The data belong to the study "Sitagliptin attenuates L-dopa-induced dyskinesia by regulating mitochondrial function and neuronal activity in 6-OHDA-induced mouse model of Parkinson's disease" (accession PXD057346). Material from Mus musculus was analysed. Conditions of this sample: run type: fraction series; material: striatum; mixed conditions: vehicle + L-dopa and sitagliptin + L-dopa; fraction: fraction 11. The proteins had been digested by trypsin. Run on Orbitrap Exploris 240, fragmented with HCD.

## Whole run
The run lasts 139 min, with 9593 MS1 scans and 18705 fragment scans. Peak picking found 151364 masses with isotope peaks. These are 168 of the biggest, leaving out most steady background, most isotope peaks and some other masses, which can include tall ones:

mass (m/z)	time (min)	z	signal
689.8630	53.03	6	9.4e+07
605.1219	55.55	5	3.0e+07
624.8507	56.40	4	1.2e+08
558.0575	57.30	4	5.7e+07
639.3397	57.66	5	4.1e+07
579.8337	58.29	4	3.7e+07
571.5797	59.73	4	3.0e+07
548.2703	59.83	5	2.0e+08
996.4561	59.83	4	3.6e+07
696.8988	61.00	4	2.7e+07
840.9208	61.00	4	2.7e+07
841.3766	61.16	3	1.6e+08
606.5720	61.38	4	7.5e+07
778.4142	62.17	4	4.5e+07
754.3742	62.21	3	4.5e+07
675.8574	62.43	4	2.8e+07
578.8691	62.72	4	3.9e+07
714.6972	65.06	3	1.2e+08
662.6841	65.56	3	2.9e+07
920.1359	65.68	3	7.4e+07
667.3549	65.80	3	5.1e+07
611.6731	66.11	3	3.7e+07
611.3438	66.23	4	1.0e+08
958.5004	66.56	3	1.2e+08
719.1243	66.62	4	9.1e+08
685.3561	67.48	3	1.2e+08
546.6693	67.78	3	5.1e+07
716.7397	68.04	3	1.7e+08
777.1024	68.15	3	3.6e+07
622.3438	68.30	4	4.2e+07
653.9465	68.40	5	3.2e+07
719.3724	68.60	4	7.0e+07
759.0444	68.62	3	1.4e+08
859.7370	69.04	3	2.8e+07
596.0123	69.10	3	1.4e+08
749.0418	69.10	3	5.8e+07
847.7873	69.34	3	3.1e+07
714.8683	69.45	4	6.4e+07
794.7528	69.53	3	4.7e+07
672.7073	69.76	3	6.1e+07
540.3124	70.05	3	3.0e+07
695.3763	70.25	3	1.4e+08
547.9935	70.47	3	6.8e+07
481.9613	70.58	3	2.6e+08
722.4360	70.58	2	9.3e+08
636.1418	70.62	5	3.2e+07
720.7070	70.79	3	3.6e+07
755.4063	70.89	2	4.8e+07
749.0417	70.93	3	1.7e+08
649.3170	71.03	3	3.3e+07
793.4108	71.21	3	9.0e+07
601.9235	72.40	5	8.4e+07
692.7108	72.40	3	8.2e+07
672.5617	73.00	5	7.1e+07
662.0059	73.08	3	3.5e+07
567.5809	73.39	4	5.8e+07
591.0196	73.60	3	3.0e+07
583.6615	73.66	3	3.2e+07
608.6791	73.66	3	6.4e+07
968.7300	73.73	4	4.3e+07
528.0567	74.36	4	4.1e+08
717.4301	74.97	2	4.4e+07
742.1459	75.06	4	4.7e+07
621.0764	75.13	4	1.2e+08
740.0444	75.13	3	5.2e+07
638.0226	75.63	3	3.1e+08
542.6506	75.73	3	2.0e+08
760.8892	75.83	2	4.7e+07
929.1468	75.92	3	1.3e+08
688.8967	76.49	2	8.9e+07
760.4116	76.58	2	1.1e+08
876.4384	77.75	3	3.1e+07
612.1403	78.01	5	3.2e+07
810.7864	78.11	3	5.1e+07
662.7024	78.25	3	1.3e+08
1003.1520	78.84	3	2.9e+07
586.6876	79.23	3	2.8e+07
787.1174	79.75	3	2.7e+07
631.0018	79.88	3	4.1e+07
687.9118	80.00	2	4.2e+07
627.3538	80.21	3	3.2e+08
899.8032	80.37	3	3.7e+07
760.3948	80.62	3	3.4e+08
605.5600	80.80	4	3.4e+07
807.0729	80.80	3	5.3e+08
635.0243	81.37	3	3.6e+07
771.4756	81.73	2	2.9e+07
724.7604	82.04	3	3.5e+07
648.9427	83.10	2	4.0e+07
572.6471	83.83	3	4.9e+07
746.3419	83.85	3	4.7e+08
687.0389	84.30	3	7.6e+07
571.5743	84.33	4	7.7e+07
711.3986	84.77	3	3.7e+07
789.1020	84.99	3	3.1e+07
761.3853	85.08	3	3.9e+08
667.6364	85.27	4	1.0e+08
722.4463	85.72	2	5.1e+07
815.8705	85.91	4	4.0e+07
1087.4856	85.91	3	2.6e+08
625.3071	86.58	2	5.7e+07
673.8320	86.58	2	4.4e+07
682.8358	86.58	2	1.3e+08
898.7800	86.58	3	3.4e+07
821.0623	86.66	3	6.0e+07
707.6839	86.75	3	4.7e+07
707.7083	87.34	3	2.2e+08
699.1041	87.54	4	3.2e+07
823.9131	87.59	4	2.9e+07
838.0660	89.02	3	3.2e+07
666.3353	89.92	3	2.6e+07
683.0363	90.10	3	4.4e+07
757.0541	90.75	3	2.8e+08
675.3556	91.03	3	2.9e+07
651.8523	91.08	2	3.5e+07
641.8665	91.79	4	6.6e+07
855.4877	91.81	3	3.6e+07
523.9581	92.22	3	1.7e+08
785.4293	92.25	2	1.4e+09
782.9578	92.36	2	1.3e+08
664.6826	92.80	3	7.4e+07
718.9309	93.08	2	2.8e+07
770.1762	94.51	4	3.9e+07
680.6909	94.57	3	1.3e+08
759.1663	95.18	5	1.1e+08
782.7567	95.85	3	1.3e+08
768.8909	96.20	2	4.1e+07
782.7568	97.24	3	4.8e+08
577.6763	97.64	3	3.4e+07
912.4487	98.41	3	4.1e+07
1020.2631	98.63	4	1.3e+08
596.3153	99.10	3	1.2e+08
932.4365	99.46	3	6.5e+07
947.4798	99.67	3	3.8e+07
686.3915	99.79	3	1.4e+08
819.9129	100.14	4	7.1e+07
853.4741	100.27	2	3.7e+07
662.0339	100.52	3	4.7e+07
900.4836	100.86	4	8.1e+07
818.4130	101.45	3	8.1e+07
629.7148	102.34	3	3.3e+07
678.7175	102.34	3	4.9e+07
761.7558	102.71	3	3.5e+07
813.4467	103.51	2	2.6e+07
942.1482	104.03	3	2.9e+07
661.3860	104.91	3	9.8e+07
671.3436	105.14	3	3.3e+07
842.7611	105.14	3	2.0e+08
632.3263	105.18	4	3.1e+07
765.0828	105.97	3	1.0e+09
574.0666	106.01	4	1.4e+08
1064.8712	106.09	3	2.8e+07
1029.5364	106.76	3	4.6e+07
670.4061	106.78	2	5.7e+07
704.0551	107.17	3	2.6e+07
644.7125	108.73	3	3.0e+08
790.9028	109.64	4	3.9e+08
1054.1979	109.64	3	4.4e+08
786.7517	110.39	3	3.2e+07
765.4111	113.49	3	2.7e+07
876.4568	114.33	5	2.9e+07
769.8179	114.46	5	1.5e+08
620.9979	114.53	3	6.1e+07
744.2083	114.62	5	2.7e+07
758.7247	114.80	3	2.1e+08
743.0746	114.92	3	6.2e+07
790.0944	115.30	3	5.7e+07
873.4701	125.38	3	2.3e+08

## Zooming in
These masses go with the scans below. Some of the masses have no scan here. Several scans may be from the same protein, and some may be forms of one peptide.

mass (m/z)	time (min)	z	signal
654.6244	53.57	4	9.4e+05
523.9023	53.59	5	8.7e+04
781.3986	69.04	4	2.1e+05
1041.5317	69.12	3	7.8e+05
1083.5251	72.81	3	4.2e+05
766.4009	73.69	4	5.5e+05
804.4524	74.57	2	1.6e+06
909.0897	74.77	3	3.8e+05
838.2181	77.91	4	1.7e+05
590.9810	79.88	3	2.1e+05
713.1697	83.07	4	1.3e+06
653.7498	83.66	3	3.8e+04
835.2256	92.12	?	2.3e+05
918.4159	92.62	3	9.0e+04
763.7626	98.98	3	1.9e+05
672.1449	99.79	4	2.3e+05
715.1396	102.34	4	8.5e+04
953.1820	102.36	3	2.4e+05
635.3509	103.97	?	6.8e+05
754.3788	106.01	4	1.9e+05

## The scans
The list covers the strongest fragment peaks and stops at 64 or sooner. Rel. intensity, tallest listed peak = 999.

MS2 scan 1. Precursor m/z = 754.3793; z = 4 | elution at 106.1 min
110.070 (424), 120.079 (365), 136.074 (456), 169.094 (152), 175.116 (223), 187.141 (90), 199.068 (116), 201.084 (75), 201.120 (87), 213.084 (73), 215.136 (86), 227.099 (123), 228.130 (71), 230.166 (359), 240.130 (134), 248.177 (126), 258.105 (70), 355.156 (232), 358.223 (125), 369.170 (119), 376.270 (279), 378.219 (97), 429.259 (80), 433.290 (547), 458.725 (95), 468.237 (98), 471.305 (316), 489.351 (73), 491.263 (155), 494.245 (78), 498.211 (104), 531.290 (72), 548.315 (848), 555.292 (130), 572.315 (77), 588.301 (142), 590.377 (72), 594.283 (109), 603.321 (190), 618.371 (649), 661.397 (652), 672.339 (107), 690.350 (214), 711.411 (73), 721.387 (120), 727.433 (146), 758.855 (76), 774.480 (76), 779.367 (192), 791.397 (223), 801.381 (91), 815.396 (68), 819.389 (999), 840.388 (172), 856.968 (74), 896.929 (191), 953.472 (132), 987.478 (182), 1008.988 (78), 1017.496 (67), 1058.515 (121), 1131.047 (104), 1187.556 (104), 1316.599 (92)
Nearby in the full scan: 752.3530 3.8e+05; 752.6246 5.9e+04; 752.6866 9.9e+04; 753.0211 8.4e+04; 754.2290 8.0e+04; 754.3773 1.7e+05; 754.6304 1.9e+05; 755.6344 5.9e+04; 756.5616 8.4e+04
Proposed peptides:
#1 (+229.16)-AQSSSEPAAEEYTLMSIDTIIN(+0.98)GK(+229.16): 99%
Explained peaks: 819.389 is b6; 548.315 is y3; 661.397 is y4; 433.290 is y2; 136.074 is imm. Y; 230.166 is whole tag; 376.270 is y1; 791.397 is a6; 690.350 is b5; 603.321 is b4; 987.478 is b8; 169.094 is internal PA; 240.130 is internal PAA; 227.099 is internal EP; 1058.515 is b9; 369.170 is internal EPAA; 672.339 is b5-H2O; 498.211 is internal PAAEE; 1187.556 is b10; 1316.599 is b11; 801.381 is b6-H2O; 187.141 is internal TL-CO; 201.120 is internal SI; 215.136 is internal TL; 429.259 is b2; 774.480 is y5; 201.084 is internal AE; 531.290 is y3-NH3

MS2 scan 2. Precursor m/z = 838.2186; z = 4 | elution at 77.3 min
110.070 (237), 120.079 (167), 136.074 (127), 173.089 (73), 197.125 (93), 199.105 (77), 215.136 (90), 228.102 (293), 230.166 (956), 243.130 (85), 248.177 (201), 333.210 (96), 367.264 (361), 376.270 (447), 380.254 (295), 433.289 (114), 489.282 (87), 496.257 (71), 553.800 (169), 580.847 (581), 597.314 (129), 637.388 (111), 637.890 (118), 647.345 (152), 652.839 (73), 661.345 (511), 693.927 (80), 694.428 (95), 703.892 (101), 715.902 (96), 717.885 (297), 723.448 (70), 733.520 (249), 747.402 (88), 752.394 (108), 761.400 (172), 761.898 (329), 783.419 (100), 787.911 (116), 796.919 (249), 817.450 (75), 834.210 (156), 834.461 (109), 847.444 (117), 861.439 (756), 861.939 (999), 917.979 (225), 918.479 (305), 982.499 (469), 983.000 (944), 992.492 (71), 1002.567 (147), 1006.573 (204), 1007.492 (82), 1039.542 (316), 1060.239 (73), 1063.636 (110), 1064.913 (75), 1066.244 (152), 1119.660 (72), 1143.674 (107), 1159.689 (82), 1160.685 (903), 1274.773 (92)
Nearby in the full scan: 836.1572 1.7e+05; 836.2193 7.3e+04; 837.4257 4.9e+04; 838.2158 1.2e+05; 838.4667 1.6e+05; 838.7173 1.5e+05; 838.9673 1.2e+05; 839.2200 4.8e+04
Proposed peptides:
#1 (+229.16)-MAGMK(+229.16)ESQISAEIELLPTNDK(+229.16)K(+229.16): 99%
Explained peaks: 861.939 is b12++ iso1; 230.166 is whole tag; 983.000 is b14++ iso1; 1160.685 is y6; 861.439 is b12++; 580.847 is y6++; 661.345 is b8++; 982.499 is b14++; 376.270 is y1; 367.264 is y2++; 918.479 is b13++ iso1; 717.885 is b9++; 733.520 is y2; 796.919 is b11++; 917.979 is b13++; 1006.573 is y14-NH3++; 761.400 is b10++; 553.800 is b6++; 597.314 is b7++; 637.890 is y7++ iso1; 787.911 is b11-H2O++; 637.388 is y7++; 1063.636 is y5; 752.394 is b10-H2O++; 333.210 is a1; 694.428 is y8++ iso1; 215.136 is internal EI-CO; 489.282 is b5++; 243.130 is internal EI; 693.927 is y8++; 199.105 is internal PT

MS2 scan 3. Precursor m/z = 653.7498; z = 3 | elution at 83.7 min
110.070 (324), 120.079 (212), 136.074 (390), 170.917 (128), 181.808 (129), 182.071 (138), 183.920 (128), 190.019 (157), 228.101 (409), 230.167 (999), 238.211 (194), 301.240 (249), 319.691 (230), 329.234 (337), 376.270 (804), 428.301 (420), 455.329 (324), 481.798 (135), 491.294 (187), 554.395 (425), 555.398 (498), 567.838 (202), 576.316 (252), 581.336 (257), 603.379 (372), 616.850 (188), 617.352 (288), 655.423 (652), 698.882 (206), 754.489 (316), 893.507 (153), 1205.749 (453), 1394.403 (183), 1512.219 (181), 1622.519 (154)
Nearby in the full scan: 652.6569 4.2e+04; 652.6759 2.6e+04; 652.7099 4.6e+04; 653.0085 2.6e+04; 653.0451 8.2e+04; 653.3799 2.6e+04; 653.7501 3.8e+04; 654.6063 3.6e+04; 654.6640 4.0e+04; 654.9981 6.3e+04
Proposed peptides:
#1 (+229.16)-VVINVPIFK(+229.16)DK(+229.16): 99%
Explained peaks: 230.167 is whole tag; 376.270 is y1; 655.423 is b4; 1205.749 is y6; 428.301 is b2; 603.379 is y6++; 329.234 is b1; 754.489 is b5; 301.240 is a1; 120.079 is imm. F; 491.294 is y2

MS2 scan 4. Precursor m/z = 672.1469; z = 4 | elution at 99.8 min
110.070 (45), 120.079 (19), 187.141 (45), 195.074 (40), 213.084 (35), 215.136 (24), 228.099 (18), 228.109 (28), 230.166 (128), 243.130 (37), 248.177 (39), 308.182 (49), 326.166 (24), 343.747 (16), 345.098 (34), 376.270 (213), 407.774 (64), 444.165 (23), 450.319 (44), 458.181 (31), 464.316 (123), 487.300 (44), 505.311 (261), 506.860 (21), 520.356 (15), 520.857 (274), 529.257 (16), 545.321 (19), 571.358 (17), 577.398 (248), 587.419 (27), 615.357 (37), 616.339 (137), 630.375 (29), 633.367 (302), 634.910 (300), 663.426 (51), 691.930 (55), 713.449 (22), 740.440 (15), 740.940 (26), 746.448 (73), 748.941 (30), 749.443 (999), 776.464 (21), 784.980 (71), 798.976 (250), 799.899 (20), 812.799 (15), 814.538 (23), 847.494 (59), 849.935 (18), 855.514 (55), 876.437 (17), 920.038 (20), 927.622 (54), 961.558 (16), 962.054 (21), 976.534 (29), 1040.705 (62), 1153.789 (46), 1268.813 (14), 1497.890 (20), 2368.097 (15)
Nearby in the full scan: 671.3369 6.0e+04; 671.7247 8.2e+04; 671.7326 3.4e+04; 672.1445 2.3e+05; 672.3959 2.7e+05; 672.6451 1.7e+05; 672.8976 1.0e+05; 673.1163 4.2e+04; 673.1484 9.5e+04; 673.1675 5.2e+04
Proposed peptides:
#1 (+229.16)-K(+229.16)VQLLLN(+0.98)GGDVLETLQEK(+229.16): 99%
Explained peaks: 749.443 is b10++; 633.367 is y3; 634.910 is b7++; 520.857 is b5++; 505.311 is y2; 798.976 is b11++; 577.398 is b6++; 376.270 is y1; 616.339 is y3-NH3; 230.166 is whole tag; 464.316 is b4++; 746.448 is y4; 407.774 is b3++; 1040.705 is b5; 847.494 is y5; 855.514 is b12++; 691.930 is b9++; 927.622 is b4; 663.426 is b8++; 308.182 is y3-H2O++; 1153.789 is b6; 187.141 is internal TL-CO; 487.300 is y2-H2O; 615.357 is y3-H2O; 243.130 is internal LE; 345.098 is internal N(+0.98)GGD; 976.534 is y6; 587.419 is b1; 740.940 is b10-H2O++ iso1; 215.136 is internal TL; 814.538 is b3; 962.054 is b14-NH3++; 1497.890 is b10; 920.038 is b13++; 961.558 is b14-H2O++; 343.747 is b2++; 740.440 is b10-H2O++; 1268.813 is b7

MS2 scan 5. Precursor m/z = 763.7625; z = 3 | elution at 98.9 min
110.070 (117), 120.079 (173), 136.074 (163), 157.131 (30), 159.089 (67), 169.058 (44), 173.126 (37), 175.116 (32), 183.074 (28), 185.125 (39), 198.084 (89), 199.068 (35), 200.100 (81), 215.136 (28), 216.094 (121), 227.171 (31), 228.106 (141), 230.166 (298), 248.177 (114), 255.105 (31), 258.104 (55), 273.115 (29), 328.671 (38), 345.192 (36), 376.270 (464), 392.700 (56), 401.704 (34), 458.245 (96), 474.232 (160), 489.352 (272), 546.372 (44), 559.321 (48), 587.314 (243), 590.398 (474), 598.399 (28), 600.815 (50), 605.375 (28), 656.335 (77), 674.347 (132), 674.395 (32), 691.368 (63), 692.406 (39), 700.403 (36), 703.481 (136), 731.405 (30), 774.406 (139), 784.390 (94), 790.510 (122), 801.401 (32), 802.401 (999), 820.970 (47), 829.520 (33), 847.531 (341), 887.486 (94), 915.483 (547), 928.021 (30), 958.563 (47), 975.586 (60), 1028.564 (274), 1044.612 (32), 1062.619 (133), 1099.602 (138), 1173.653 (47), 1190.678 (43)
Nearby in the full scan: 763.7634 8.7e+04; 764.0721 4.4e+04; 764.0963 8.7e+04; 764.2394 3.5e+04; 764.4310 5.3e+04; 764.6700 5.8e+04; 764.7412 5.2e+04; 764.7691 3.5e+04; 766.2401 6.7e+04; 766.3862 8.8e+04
Proposed peptides:
#1 (+229.16)-DEISQILAQSQGSITLK(+229.16): 99%
Explained peaks: 802.401 is b5; 915.483 is b6; 590.398 is y3; 376.270 is y1; 847.531 is y6; 230.166 is whole tag; 1028.564 is b7; 489.352 is y2; 587.314 is b3; 474.232 is b2; 774.406 is a5; 1099.602 is b8; 703.481 is y4; 1062.619 is y8; 674.347 is b4; 790.510 is y5; 216.094 is internal SQ; 887.486 is a6; 784.390 is b5-H2O; 198.084 is internal SQ-H2O; 200.100 is internal AQ; 656.335 is b4-H2O; 975.586 is y7; 559.321 is a3; 958.563 is y7-NH3; 1173.653 is y9-NH3; 1190.678 is y9; 185.125 is internal LA; 345.192 is b1; 829.520 is y6-H2O; 1044.612 is y8-H2O; 255.105 is internal SQG-H2O; 227.171 is internal IL; 157.131 is internal LA-CO; 273.115 is internal SQG; 215.136 is internal IT

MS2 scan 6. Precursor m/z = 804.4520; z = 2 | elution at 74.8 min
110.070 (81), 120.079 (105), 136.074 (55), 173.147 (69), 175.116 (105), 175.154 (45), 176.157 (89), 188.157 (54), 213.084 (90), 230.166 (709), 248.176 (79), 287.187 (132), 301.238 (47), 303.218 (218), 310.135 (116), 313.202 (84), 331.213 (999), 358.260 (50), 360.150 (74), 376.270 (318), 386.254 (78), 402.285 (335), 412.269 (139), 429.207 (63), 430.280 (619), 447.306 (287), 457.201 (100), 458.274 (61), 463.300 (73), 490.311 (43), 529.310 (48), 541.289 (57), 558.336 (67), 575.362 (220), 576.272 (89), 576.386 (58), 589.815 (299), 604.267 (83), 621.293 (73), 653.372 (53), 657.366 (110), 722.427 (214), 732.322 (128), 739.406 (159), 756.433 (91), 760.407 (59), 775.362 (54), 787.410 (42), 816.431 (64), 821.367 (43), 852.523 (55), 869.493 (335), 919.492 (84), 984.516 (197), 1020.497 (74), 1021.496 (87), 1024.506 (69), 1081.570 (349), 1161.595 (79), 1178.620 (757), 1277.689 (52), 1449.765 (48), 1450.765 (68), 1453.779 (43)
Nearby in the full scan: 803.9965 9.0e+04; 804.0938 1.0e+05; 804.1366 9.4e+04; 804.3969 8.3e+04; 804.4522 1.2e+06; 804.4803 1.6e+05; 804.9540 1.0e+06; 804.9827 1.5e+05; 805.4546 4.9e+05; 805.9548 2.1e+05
Proposed peptides:
#1 (+229.16)-TVPPDFFQAK(+229.16): 99%
Explained peaks: 331.213 is b1; 1178.620 is y8; 230.166 is whole tag; 430.280 is b2; 1081.570 is y7; 869.493 is y5; 402.285 is a2; 376.270 is y1; 589.815 is y8++; 447.306 is y2; 575.362 is y3; 303.218 is a1; 722.427 is y4; 984.516 is y6; 739.406 is b5; 412.269 is b2-H2O; 732.322 is internal PPDFFQ; 310.135 is internal PPD; 120.079 is imm. F; 457.201 is internal PPDF; 213.084 is internal PD; 604.267 is internal PPDFF; 1161.595 is b8; 360.150 is internal PDF; 558.336 is y3-NH3; 541.289 is y7++; 1277.689 is y9; 358.260 is y1-H2O

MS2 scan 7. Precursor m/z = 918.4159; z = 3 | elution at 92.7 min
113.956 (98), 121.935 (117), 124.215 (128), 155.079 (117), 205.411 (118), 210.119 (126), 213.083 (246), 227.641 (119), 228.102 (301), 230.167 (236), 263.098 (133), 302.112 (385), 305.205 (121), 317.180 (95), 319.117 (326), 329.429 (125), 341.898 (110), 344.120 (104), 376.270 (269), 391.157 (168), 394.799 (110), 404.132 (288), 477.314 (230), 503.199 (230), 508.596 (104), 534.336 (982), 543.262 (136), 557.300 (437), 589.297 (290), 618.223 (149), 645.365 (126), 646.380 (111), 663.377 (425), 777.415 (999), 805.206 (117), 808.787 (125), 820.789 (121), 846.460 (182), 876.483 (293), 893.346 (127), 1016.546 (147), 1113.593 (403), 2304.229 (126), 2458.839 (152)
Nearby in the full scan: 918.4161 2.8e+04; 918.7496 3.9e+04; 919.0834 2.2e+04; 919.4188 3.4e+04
Proposed peptides:
#1 C(+57.02)WGVDFQLGSDVPDPGM(+15.99)VNEGTK(+229.16): 85%
#2 other: 15%
Explained peaks: 777.415 is y5; 534.336 is y3; 557.300 is y9-CH4SO++; 663.377 is y4; 1113.593 is y9-CH4SO; 302.112 is internal PGM(+15.99); 319.117 is a2; 876.483 is y6; 589.297 is y9++; 404.132 is b3; 376.270 is y1; 230.167 is whole tag; 477.314 is y2; 503.199 is b4; 391.157 is internal DFQ; 618.223 is b5; 1016.546 is y8-CH4SO; 893.346 is b7; 645.365 is y4-H2O

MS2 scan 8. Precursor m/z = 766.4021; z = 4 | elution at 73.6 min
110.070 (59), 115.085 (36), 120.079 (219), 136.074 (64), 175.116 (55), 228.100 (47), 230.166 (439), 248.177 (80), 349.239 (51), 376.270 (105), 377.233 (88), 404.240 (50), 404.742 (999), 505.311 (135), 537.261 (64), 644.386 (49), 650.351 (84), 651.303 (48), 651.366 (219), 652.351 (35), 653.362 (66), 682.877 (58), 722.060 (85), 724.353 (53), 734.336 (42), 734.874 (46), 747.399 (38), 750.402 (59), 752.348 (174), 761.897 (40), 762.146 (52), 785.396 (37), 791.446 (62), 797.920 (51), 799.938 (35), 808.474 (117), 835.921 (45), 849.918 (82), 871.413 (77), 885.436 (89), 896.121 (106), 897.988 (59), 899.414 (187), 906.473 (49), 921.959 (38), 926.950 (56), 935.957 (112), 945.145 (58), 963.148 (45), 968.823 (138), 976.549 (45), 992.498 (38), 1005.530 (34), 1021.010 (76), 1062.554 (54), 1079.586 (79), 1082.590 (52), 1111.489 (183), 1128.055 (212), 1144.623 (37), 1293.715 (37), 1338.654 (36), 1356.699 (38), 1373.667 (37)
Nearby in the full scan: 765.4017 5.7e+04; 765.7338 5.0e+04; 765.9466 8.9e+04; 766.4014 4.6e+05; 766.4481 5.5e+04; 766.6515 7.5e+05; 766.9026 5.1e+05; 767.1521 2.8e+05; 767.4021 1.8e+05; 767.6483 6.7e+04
Proposed peptides:
#1 (+229.16)-FC(+57.02)GGTFPDK(+229.16)TEATIGVDFREK(+229.16): 99%
Explained peaks: 404.742 is y4++; 230.166 is whole tag; 120.079 is imm. F; 651.366 is y13+++; 1128.055 is b17++; 899.414 is b6; 1111.489 is b8; 752.348 is b5; 505.311 is y2; 808.474 is y4; 935.957 is b13++; 896.121 is y20+++; 376.270 is y1; 885.436 is b12++; 377.233 is b1; 722.060 is y15+++; 849.918 is b11++; 1079.586 is y7; 871.413 is a6; 1021.010 is b15++; 537.261 is b2; 791.446 is y4-NH3; 682.877 is y10++; 926.950 is b13-H2O++; 1062.554 is y7-NH3; 724.353 is a5; 762.146 is parent-NH3++++; 1082.590 is y15++; 349.239 is a1; 797.920 is y12++; 644.386 is y3-NH3; 906.473 is y5-NH3; 651.303 is b4; 734.874 is b9++; 976.549 is y13++; 734.336 is b5-H2O; 761.897 is parent-H2O++++; 747.399 is y11++; 992.498 is b14++; 785.396 is b10++; 1293.715 is y9

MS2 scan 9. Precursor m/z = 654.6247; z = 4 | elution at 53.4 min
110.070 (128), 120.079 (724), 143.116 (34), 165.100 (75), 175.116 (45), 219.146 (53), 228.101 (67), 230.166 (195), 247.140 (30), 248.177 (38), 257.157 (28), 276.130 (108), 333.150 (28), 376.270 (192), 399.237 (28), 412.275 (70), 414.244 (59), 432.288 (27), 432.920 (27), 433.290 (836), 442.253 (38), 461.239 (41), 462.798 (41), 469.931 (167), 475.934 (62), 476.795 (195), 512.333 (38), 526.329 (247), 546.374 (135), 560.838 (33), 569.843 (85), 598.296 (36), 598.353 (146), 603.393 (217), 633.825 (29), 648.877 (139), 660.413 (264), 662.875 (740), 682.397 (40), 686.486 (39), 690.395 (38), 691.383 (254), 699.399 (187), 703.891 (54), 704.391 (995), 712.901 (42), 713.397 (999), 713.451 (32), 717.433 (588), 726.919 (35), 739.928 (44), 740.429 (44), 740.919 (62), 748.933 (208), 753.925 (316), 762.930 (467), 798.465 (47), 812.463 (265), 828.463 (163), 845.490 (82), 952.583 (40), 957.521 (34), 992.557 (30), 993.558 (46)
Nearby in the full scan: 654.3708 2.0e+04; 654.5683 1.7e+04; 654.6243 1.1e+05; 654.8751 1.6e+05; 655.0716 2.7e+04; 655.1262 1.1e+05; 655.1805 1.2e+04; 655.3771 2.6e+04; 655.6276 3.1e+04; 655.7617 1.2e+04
Proposed peptides:
#1 (+229.16)-VK(+229.16)HEVSGETVVFQGGGLGK(+229.16): 99%
Explained peaks: 713.397 is b9++; 704.391 is b9-H2O++; 433.290 is y2; 662.875 is b8++; 120.079 is imm. F; 717.433 is y6; 762.930 is b10++; 753.925 is b10-H2O++; 812.463 is b11++; 660.413 is y5; 526.329 is b5++; 603.393 is y4; 476.795 is b4++; 230.166 is whole tag; 376.270 is y1; 828.463 is y7-NH3; 598.353 is b7++; 546.374 is y3; 110.070 is imm. H; 276.130 is internal FQ; 569.843 is b6++; 845.490 is y7; 412.275 is b3++; 475.934 is b9+++; 219.146 is internal VF-CO; 952.583 is b4; 686.486 is b2; 442.253 is b8+++; 560.838 is b6-H2O++; 247.140 is internal VF; 992.557 is y8; 333.150 is internal FQG; 399.237 is b7+++

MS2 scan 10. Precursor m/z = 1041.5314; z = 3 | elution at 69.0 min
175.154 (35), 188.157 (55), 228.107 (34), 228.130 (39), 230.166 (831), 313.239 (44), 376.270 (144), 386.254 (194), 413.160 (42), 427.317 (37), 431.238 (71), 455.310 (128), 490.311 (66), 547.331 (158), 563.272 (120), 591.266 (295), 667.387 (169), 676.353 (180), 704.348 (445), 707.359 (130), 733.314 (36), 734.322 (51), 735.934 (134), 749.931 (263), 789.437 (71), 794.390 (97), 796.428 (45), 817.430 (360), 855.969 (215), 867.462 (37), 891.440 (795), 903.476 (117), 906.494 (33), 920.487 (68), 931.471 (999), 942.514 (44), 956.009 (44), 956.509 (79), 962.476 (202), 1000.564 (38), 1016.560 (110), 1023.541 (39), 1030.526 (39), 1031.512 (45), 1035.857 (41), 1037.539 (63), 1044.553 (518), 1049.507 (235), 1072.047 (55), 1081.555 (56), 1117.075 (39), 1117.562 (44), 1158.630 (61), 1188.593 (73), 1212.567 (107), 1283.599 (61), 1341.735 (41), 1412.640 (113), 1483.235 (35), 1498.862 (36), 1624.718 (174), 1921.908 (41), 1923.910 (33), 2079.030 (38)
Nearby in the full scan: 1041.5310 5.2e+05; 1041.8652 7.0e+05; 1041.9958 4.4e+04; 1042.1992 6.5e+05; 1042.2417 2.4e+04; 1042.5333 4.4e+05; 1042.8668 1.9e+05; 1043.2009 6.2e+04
Proposed peptides:
#1 (+229.16)-GGSC(+57.02)LLNIPK(+229.16)PDEAYSAPSC(+57.02)GNK(+229.16): 99%
Explained peaks: 931.471 is b7; 230.166 is whole tag; 891.440 is y6; 1044.553 is b8; 704.348 is b5; 817.430 is b6; 591.266 is b4; 749.931 is b10++; 1049.507 is y8; 855.969 is b12++; 962.476 is y7; 676.353 is a5; 1624.718 is y13; 667.387 is internal PK(+229.16)PD; 547.331 is y3; 376.270 is y1; 707.359 is y4; 455.310 is internal PK(+229.16); 563.272 is a4; 903.476 is a7; 1412.640 is y11; 1016.560 is a8; 1212.567 is y9; 794.390 is y5; 956.509 is b14++ iso1; 431.238 is b3; 789.437 is a6; 920.487 is b13++; 490.311 is y2; 1037.539 is b15++; 1283.599 is y10; 1072.047 is b16-H2O++; 796.428 is internal PK(+229.16)PDE; 956.009 is b14++; 413.160 is internal PDEA; 1035.857 is parent-NH3+++; 228.130 is internal LN; 2079.030 is y15; 427.317 is internal PK(+229.16)-CO; 867.462 is internal PK(+229.16)PDEA; 1498.862 is b10

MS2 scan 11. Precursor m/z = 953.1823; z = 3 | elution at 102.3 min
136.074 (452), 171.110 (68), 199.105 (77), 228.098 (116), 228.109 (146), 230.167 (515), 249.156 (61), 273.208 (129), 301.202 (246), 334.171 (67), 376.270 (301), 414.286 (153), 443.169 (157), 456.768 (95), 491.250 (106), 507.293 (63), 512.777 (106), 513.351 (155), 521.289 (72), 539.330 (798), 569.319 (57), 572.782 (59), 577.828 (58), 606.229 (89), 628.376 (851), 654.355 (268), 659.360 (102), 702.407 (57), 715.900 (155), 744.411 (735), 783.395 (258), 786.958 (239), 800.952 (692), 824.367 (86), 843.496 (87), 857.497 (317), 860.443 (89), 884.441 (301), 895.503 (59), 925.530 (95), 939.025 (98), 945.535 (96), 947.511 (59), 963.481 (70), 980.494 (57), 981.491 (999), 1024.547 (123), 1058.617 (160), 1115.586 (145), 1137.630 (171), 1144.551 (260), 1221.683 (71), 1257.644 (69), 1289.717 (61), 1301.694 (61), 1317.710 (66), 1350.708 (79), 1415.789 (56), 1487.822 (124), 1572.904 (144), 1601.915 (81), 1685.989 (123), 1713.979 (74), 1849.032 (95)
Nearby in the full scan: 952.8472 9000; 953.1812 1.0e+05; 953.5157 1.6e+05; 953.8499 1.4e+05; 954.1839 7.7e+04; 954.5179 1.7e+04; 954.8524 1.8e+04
Proposed peptides:
#1 (+229.16)-ALVDQRELYLGLLYPTEDYK(+229.16): 99%
Explained peaks: 981.491 is y6; 628.376 is b4; 539.330 is y2; 744.411 is b11++; 800.952 is b12++; 230.167 is whole tag; 136.074 is imm. Y; 857.497 is b13++; 884.441 is y5; 376.270 is y1; 654.355 is y3; 1144.551 is y7; 783.395 is y4; 301.202 is b1; 1137.630 is b8-NH3; 443.169 is internal PTED; 715.900 is b10++; 513.351 is b3; 414.286 is b2; 1115.586 is y16++; 273.208 is a1; 1487.822 is b11; 1024.547 is b7-NH3; 1685.989 is a13; 512.777 is b7-NH3++; 491.250 is y6++; 659.360 is b9++; 939.025 is b14++; 456.768 is b6++; 606.229 is internal PTEDY; 199.105 is internal PT; 1713.979 is b13; 521.289 is b7++; 963.481 is y6-H2O; 1257.644 is y8; 171.110 is internal LG; 334.171 is internal YLG; 1317.710 is b9; 1289.717 is a9; 572.782 is y7++; 895.503 is b6-NH3; 947.511 is parent-NH3+++; 577.828 is b8++; 569.319 is b8-NH3++

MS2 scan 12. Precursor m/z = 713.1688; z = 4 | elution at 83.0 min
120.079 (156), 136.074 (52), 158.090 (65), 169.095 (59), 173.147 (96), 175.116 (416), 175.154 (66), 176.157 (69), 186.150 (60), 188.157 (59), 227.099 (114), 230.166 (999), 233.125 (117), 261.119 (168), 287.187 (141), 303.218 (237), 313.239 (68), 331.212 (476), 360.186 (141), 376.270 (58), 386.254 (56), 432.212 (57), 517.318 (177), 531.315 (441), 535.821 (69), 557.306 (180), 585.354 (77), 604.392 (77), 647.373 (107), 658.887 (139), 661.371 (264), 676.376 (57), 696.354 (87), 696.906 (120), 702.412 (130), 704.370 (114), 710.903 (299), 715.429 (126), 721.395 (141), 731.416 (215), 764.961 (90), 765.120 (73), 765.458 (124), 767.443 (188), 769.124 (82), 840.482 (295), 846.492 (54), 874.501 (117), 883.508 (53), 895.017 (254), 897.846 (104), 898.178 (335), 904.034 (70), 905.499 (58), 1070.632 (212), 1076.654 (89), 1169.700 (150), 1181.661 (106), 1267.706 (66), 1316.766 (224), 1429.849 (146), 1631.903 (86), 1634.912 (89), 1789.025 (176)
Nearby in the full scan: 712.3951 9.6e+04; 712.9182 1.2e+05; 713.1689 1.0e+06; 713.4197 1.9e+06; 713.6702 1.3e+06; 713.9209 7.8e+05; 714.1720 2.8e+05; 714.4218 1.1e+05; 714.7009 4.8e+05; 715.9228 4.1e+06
Proposed peptides:
#1 (+229.16)-TPEFK(+229.16)PYVIFVK(+229.16)PAIQER: 99%
Explained peaks: 230.166 is whole tag; 331.212 is b1; 531.315 is b5++; 175.116 is y1; 710.903 is b8++; 840.482 is y17+++; 661.371 is b7++; 895.017 is y13++; 303.218 is a1; 1316.766 is y9; 731.416 is internal PEFK(+229.16); 1070.632 is y7; 767.443 is b9++; 557.306 is b3; 1789.025 is y13; 261.119 is internal PY; 120.079 is imm. F; 1169.700 is y8; 1429.849 is y10; 360.186 is internal PYV; 658.887 is y9++; 715.429 is y10++; 765.458 is y15+++ iso1; 233.125 is internal PY-CO; 227.099 is internal PE; 704.370 is b4; 764.961 is y11++; 696.354 is y6-NH3; 769.124 is b14+++; 585.354 is y8++; 604.392 is internal FVK(+229.16); 765.120 is y15+++; 535.821 is y7++; 158.090 is y1-NH3; 169.095 is internal PA; 676.376 is a4; 432.212 is y3; 846.492 is y12++; 136.074 is imm. Y

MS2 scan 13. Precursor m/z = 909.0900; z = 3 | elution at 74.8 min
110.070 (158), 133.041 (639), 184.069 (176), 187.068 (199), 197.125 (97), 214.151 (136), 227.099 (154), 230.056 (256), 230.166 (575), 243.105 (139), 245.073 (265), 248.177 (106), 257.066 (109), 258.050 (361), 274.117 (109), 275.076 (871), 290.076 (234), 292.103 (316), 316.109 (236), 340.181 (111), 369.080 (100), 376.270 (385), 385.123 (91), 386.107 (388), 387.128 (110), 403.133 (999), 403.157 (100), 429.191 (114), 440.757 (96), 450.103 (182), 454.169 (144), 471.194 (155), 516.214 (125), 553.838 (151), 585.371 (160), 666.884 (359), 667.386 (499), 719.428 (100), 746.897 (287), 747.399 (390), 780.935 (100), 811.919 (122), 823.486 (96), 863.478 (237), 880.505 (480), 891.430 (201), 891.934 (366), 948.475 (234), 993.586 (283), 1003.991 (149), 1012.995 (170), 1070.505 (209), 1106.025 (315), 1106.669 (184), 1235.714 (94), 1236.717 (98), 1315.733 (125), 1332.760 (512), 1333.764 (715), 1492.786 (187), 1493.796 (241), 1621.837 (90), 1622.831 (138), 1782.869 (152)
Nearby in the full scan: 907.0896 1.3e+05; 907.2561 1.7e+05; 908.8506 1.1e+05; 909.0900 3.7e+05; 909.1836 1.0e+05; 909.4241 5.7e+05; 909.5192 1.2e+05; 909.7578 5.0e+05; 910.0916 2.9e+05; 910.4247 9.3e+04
Proposed peptides:
#1 C(+57.02)NQIADELC(+57.02)EC(+57.02)PELLGSGFRK(+229.16): 99%
Explained peaks: 403.133 is b3; 275.076 is b2; 1333.764 is y10 iso1; 133.041 is a1; 230.166 is whole tag; 1332.760 is y10; 667.386 is y10++ iso1; 880.505 is y6; 747.399 is y11++ iso1; 386.107 is b3-NH3; 376.270 is y1; 891.934 is y13++ iso1; 258.050 is b2-NH3; 666.884 is y10++; 746.897 is y11++; 993.586 is y7; 245.073 is internal DE; 1493.796 is y11 iso1; 863.478 is y6-NH3; 316.109 is internal ADE; 290.076 is internal C(+57.02)E; 891.430 is y13++; 187.068 is internal AD; 1492.786 is y11; 1106.669 is y8; 450.103 is internal C(+57.02)EC(+57.02); 227.099 is internal PE; 553.838 is y8++; 243.105 is internal NQ; 1622.831 is y12 iso1; 516.214 is b4; 1315.733 is y10-NH3; 429.191 is internal IADE; 340.181 is internal PEL; 387.128 is internal EC(+57.02)P; 257.066 is b2-H2O; 274.117 is internal LC(+57.02); 403.157 is internal ELC(+57.02); 719.428 is y4-NH3; 1236.717 is y9 iso1; 823.486 is y5; 440.757 is y6++; 1235.714 is y9; 385.123 is b3-H2O; 1621.837 is y12

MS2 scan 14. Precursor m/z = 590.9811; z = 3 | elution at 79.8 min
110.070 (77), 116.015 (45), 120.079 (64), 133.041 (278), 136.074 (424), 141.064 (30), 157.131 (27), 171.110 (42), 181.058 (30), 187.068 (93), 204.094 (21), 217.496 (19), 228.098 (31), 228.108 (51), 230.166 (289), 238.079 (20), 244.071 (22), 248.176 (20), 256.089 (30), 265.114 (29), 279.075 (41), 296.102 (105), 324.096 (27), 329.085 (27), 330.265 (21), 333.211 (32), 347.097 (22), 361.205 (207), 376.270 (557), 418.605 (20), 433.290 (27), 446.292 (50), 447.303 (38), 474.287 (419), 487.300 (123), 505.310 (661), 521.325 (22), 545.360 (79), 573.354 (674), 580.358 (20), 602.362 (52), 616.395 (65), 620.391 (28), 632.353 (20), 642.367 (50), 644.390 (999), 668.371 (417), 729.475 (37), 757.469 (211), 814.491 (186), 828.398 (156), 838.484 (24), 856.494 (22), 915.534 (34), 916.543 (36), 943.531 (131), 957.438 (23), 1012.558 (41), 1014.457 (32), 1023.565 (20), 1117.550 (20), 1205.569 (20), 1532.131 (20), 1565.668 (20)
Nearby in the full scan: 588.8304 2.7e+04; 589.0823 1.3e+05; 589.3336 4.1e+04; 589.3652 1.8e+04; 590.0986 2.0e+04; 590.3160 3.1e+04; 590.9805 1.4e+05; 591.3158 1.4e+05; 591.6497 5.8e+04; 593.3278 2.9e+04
Proposed peptides:
#1 (+229.16)-MLVALGEC(+57.02)YEK(+229.16): 99%
Explained peaks: 644.390 is b4; 573.354 is b3; 505.310 is y2; 376.270 is y1; 136.074 is imm. Y; 474.287 is b2; 668.371 is y3; 230.166 is whole tag; 133.041 is imm. C(cam); 757.469 is b5; 361.205 is b1; 814.491 is b6; 828.398 is y4; 943.531 is b7; 487.300 is y2-H2O; 296.102 is internal C(+57.02)Y-CO; 187.068 is internal GE; 545.360 is a3; 616.395 is a4; 446.292 is a2; 171.110 is internal VA; 729.475 is a5; 916.543 is a7 iso1; 915.534 is a7; 333.211 is a1; 1014.457 is y6; 329.085 is internal GEC(+57.02)-H2O; 324.096 is internal C(+57.02)Y; 957.438 is y5; 347.097 is internal GEC(+57.02)

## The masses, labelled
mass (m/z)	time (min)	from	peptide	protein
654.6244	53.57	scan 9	(+229.16)-VK(+229.16)HEVSGETVVFQGGGLGK(+229.16)	Ecpas
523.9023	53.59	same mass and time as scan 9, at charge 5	(+229.16)-VK(+229.16)HEVSGETVVFQGGGLGK(+229.16)	Ecpas
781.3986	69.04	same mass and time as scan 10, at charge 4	(+229.16)-GGSC(+57.02)LLNIPK(+229.16)PDEAYSAPSC(+57.02)GNK(+229.16)	Adam9
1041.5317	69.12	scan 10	(+229.16)-GGSC(+57.02)LLNIPK(+229.16)PDEAYSAPSC(+57.02)GNK(+229.16)	Adam9
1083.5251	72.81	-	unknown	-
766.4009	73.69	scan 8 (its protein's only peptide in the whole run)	(+229.16)-FC(+57.02)GGTFPDK(+229.16)TEATIGVDFREK(+229.16)	Rab33a (rests on one peptide)
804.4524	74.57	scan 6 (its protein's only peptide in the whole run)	(+229.16)-TVPPDFFQAK(+229.16)	Grm2 (rests on one peptide)
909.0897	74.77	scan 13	C(+57.02)NQIADELC(+57.02)EC(+57.02)PELLGSGFRK(+229.16)	Gclc
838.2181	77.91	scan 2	(+229.16)-MAGMK(+229.16)ESQISAEIELLPTNDK(+229.16)K(+229.16)	Ap2m1
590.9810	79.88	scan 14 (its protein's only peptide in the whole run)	(+229.16)-MLVALGEC(+57.02)YEK(+229.16)	Cdc23 (rests on one peptide)
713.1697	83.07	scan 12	(+229.16)-TPEFK(+229.16)PYVIFVK(+229.16)PAIQER	Mpp3
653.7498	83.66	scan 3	(+229.16)-VVINVPIFK(+229.16)DK(+229.16)	Gclc
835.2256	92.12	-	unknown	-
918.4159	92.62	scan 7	C(+57.02)WGVDFQLGSDVPDPGM(+15.99)VNEGTK(+229.16)	Adam9
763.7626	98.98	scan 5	(+229.16)-DEISQILAQSQGSITLK(+229.16)	Mpp3
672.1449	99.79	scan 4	(+229.16)-K(+229.16)VQLLLN(+0.98)GGDVLETLQEK(+229.16)	Gclc
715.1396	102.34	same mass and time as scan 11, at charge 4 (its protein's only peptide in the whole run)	(+229.16)-ALVDQRELYLGLLYPTEDYK(+229.16)	Trappc2l (rests on one peptide)
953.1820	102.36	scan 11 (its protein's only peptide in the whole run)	(+229.16)-ALVDQRELYLGLLYPTEDYK(+229.16)	Trappc2l (rests on one peptide)
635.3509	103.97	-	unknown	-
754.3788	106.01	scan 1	(+229.16)-AQSSSEPAAEEYTLMSIDTIIN(+0.98)GK(+229.16)	Gclc

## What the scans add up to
- Scans 1, 3, 4 and 13: 4 peptides of Glutamate--cysteine ligase catalytic subunit (Gclc, P97494). These scans cover residues 64-81, 201-211, 504-527 and 605-625 of its 637 residues.
- Scans 5 and 12: 2 peptides of MAGUK p55 subfamily member 3 (Mpp3, O88910). These scans cover residues 197-213 and 493-510 of its 568 residues.
- Scans 7 and 10: 2 peptides of Disintegrin and metalloproteinase domain-containing protein 9 (Adam9, Q61072). These scans cover residues 398-420 and 600-622 of its 845 residues.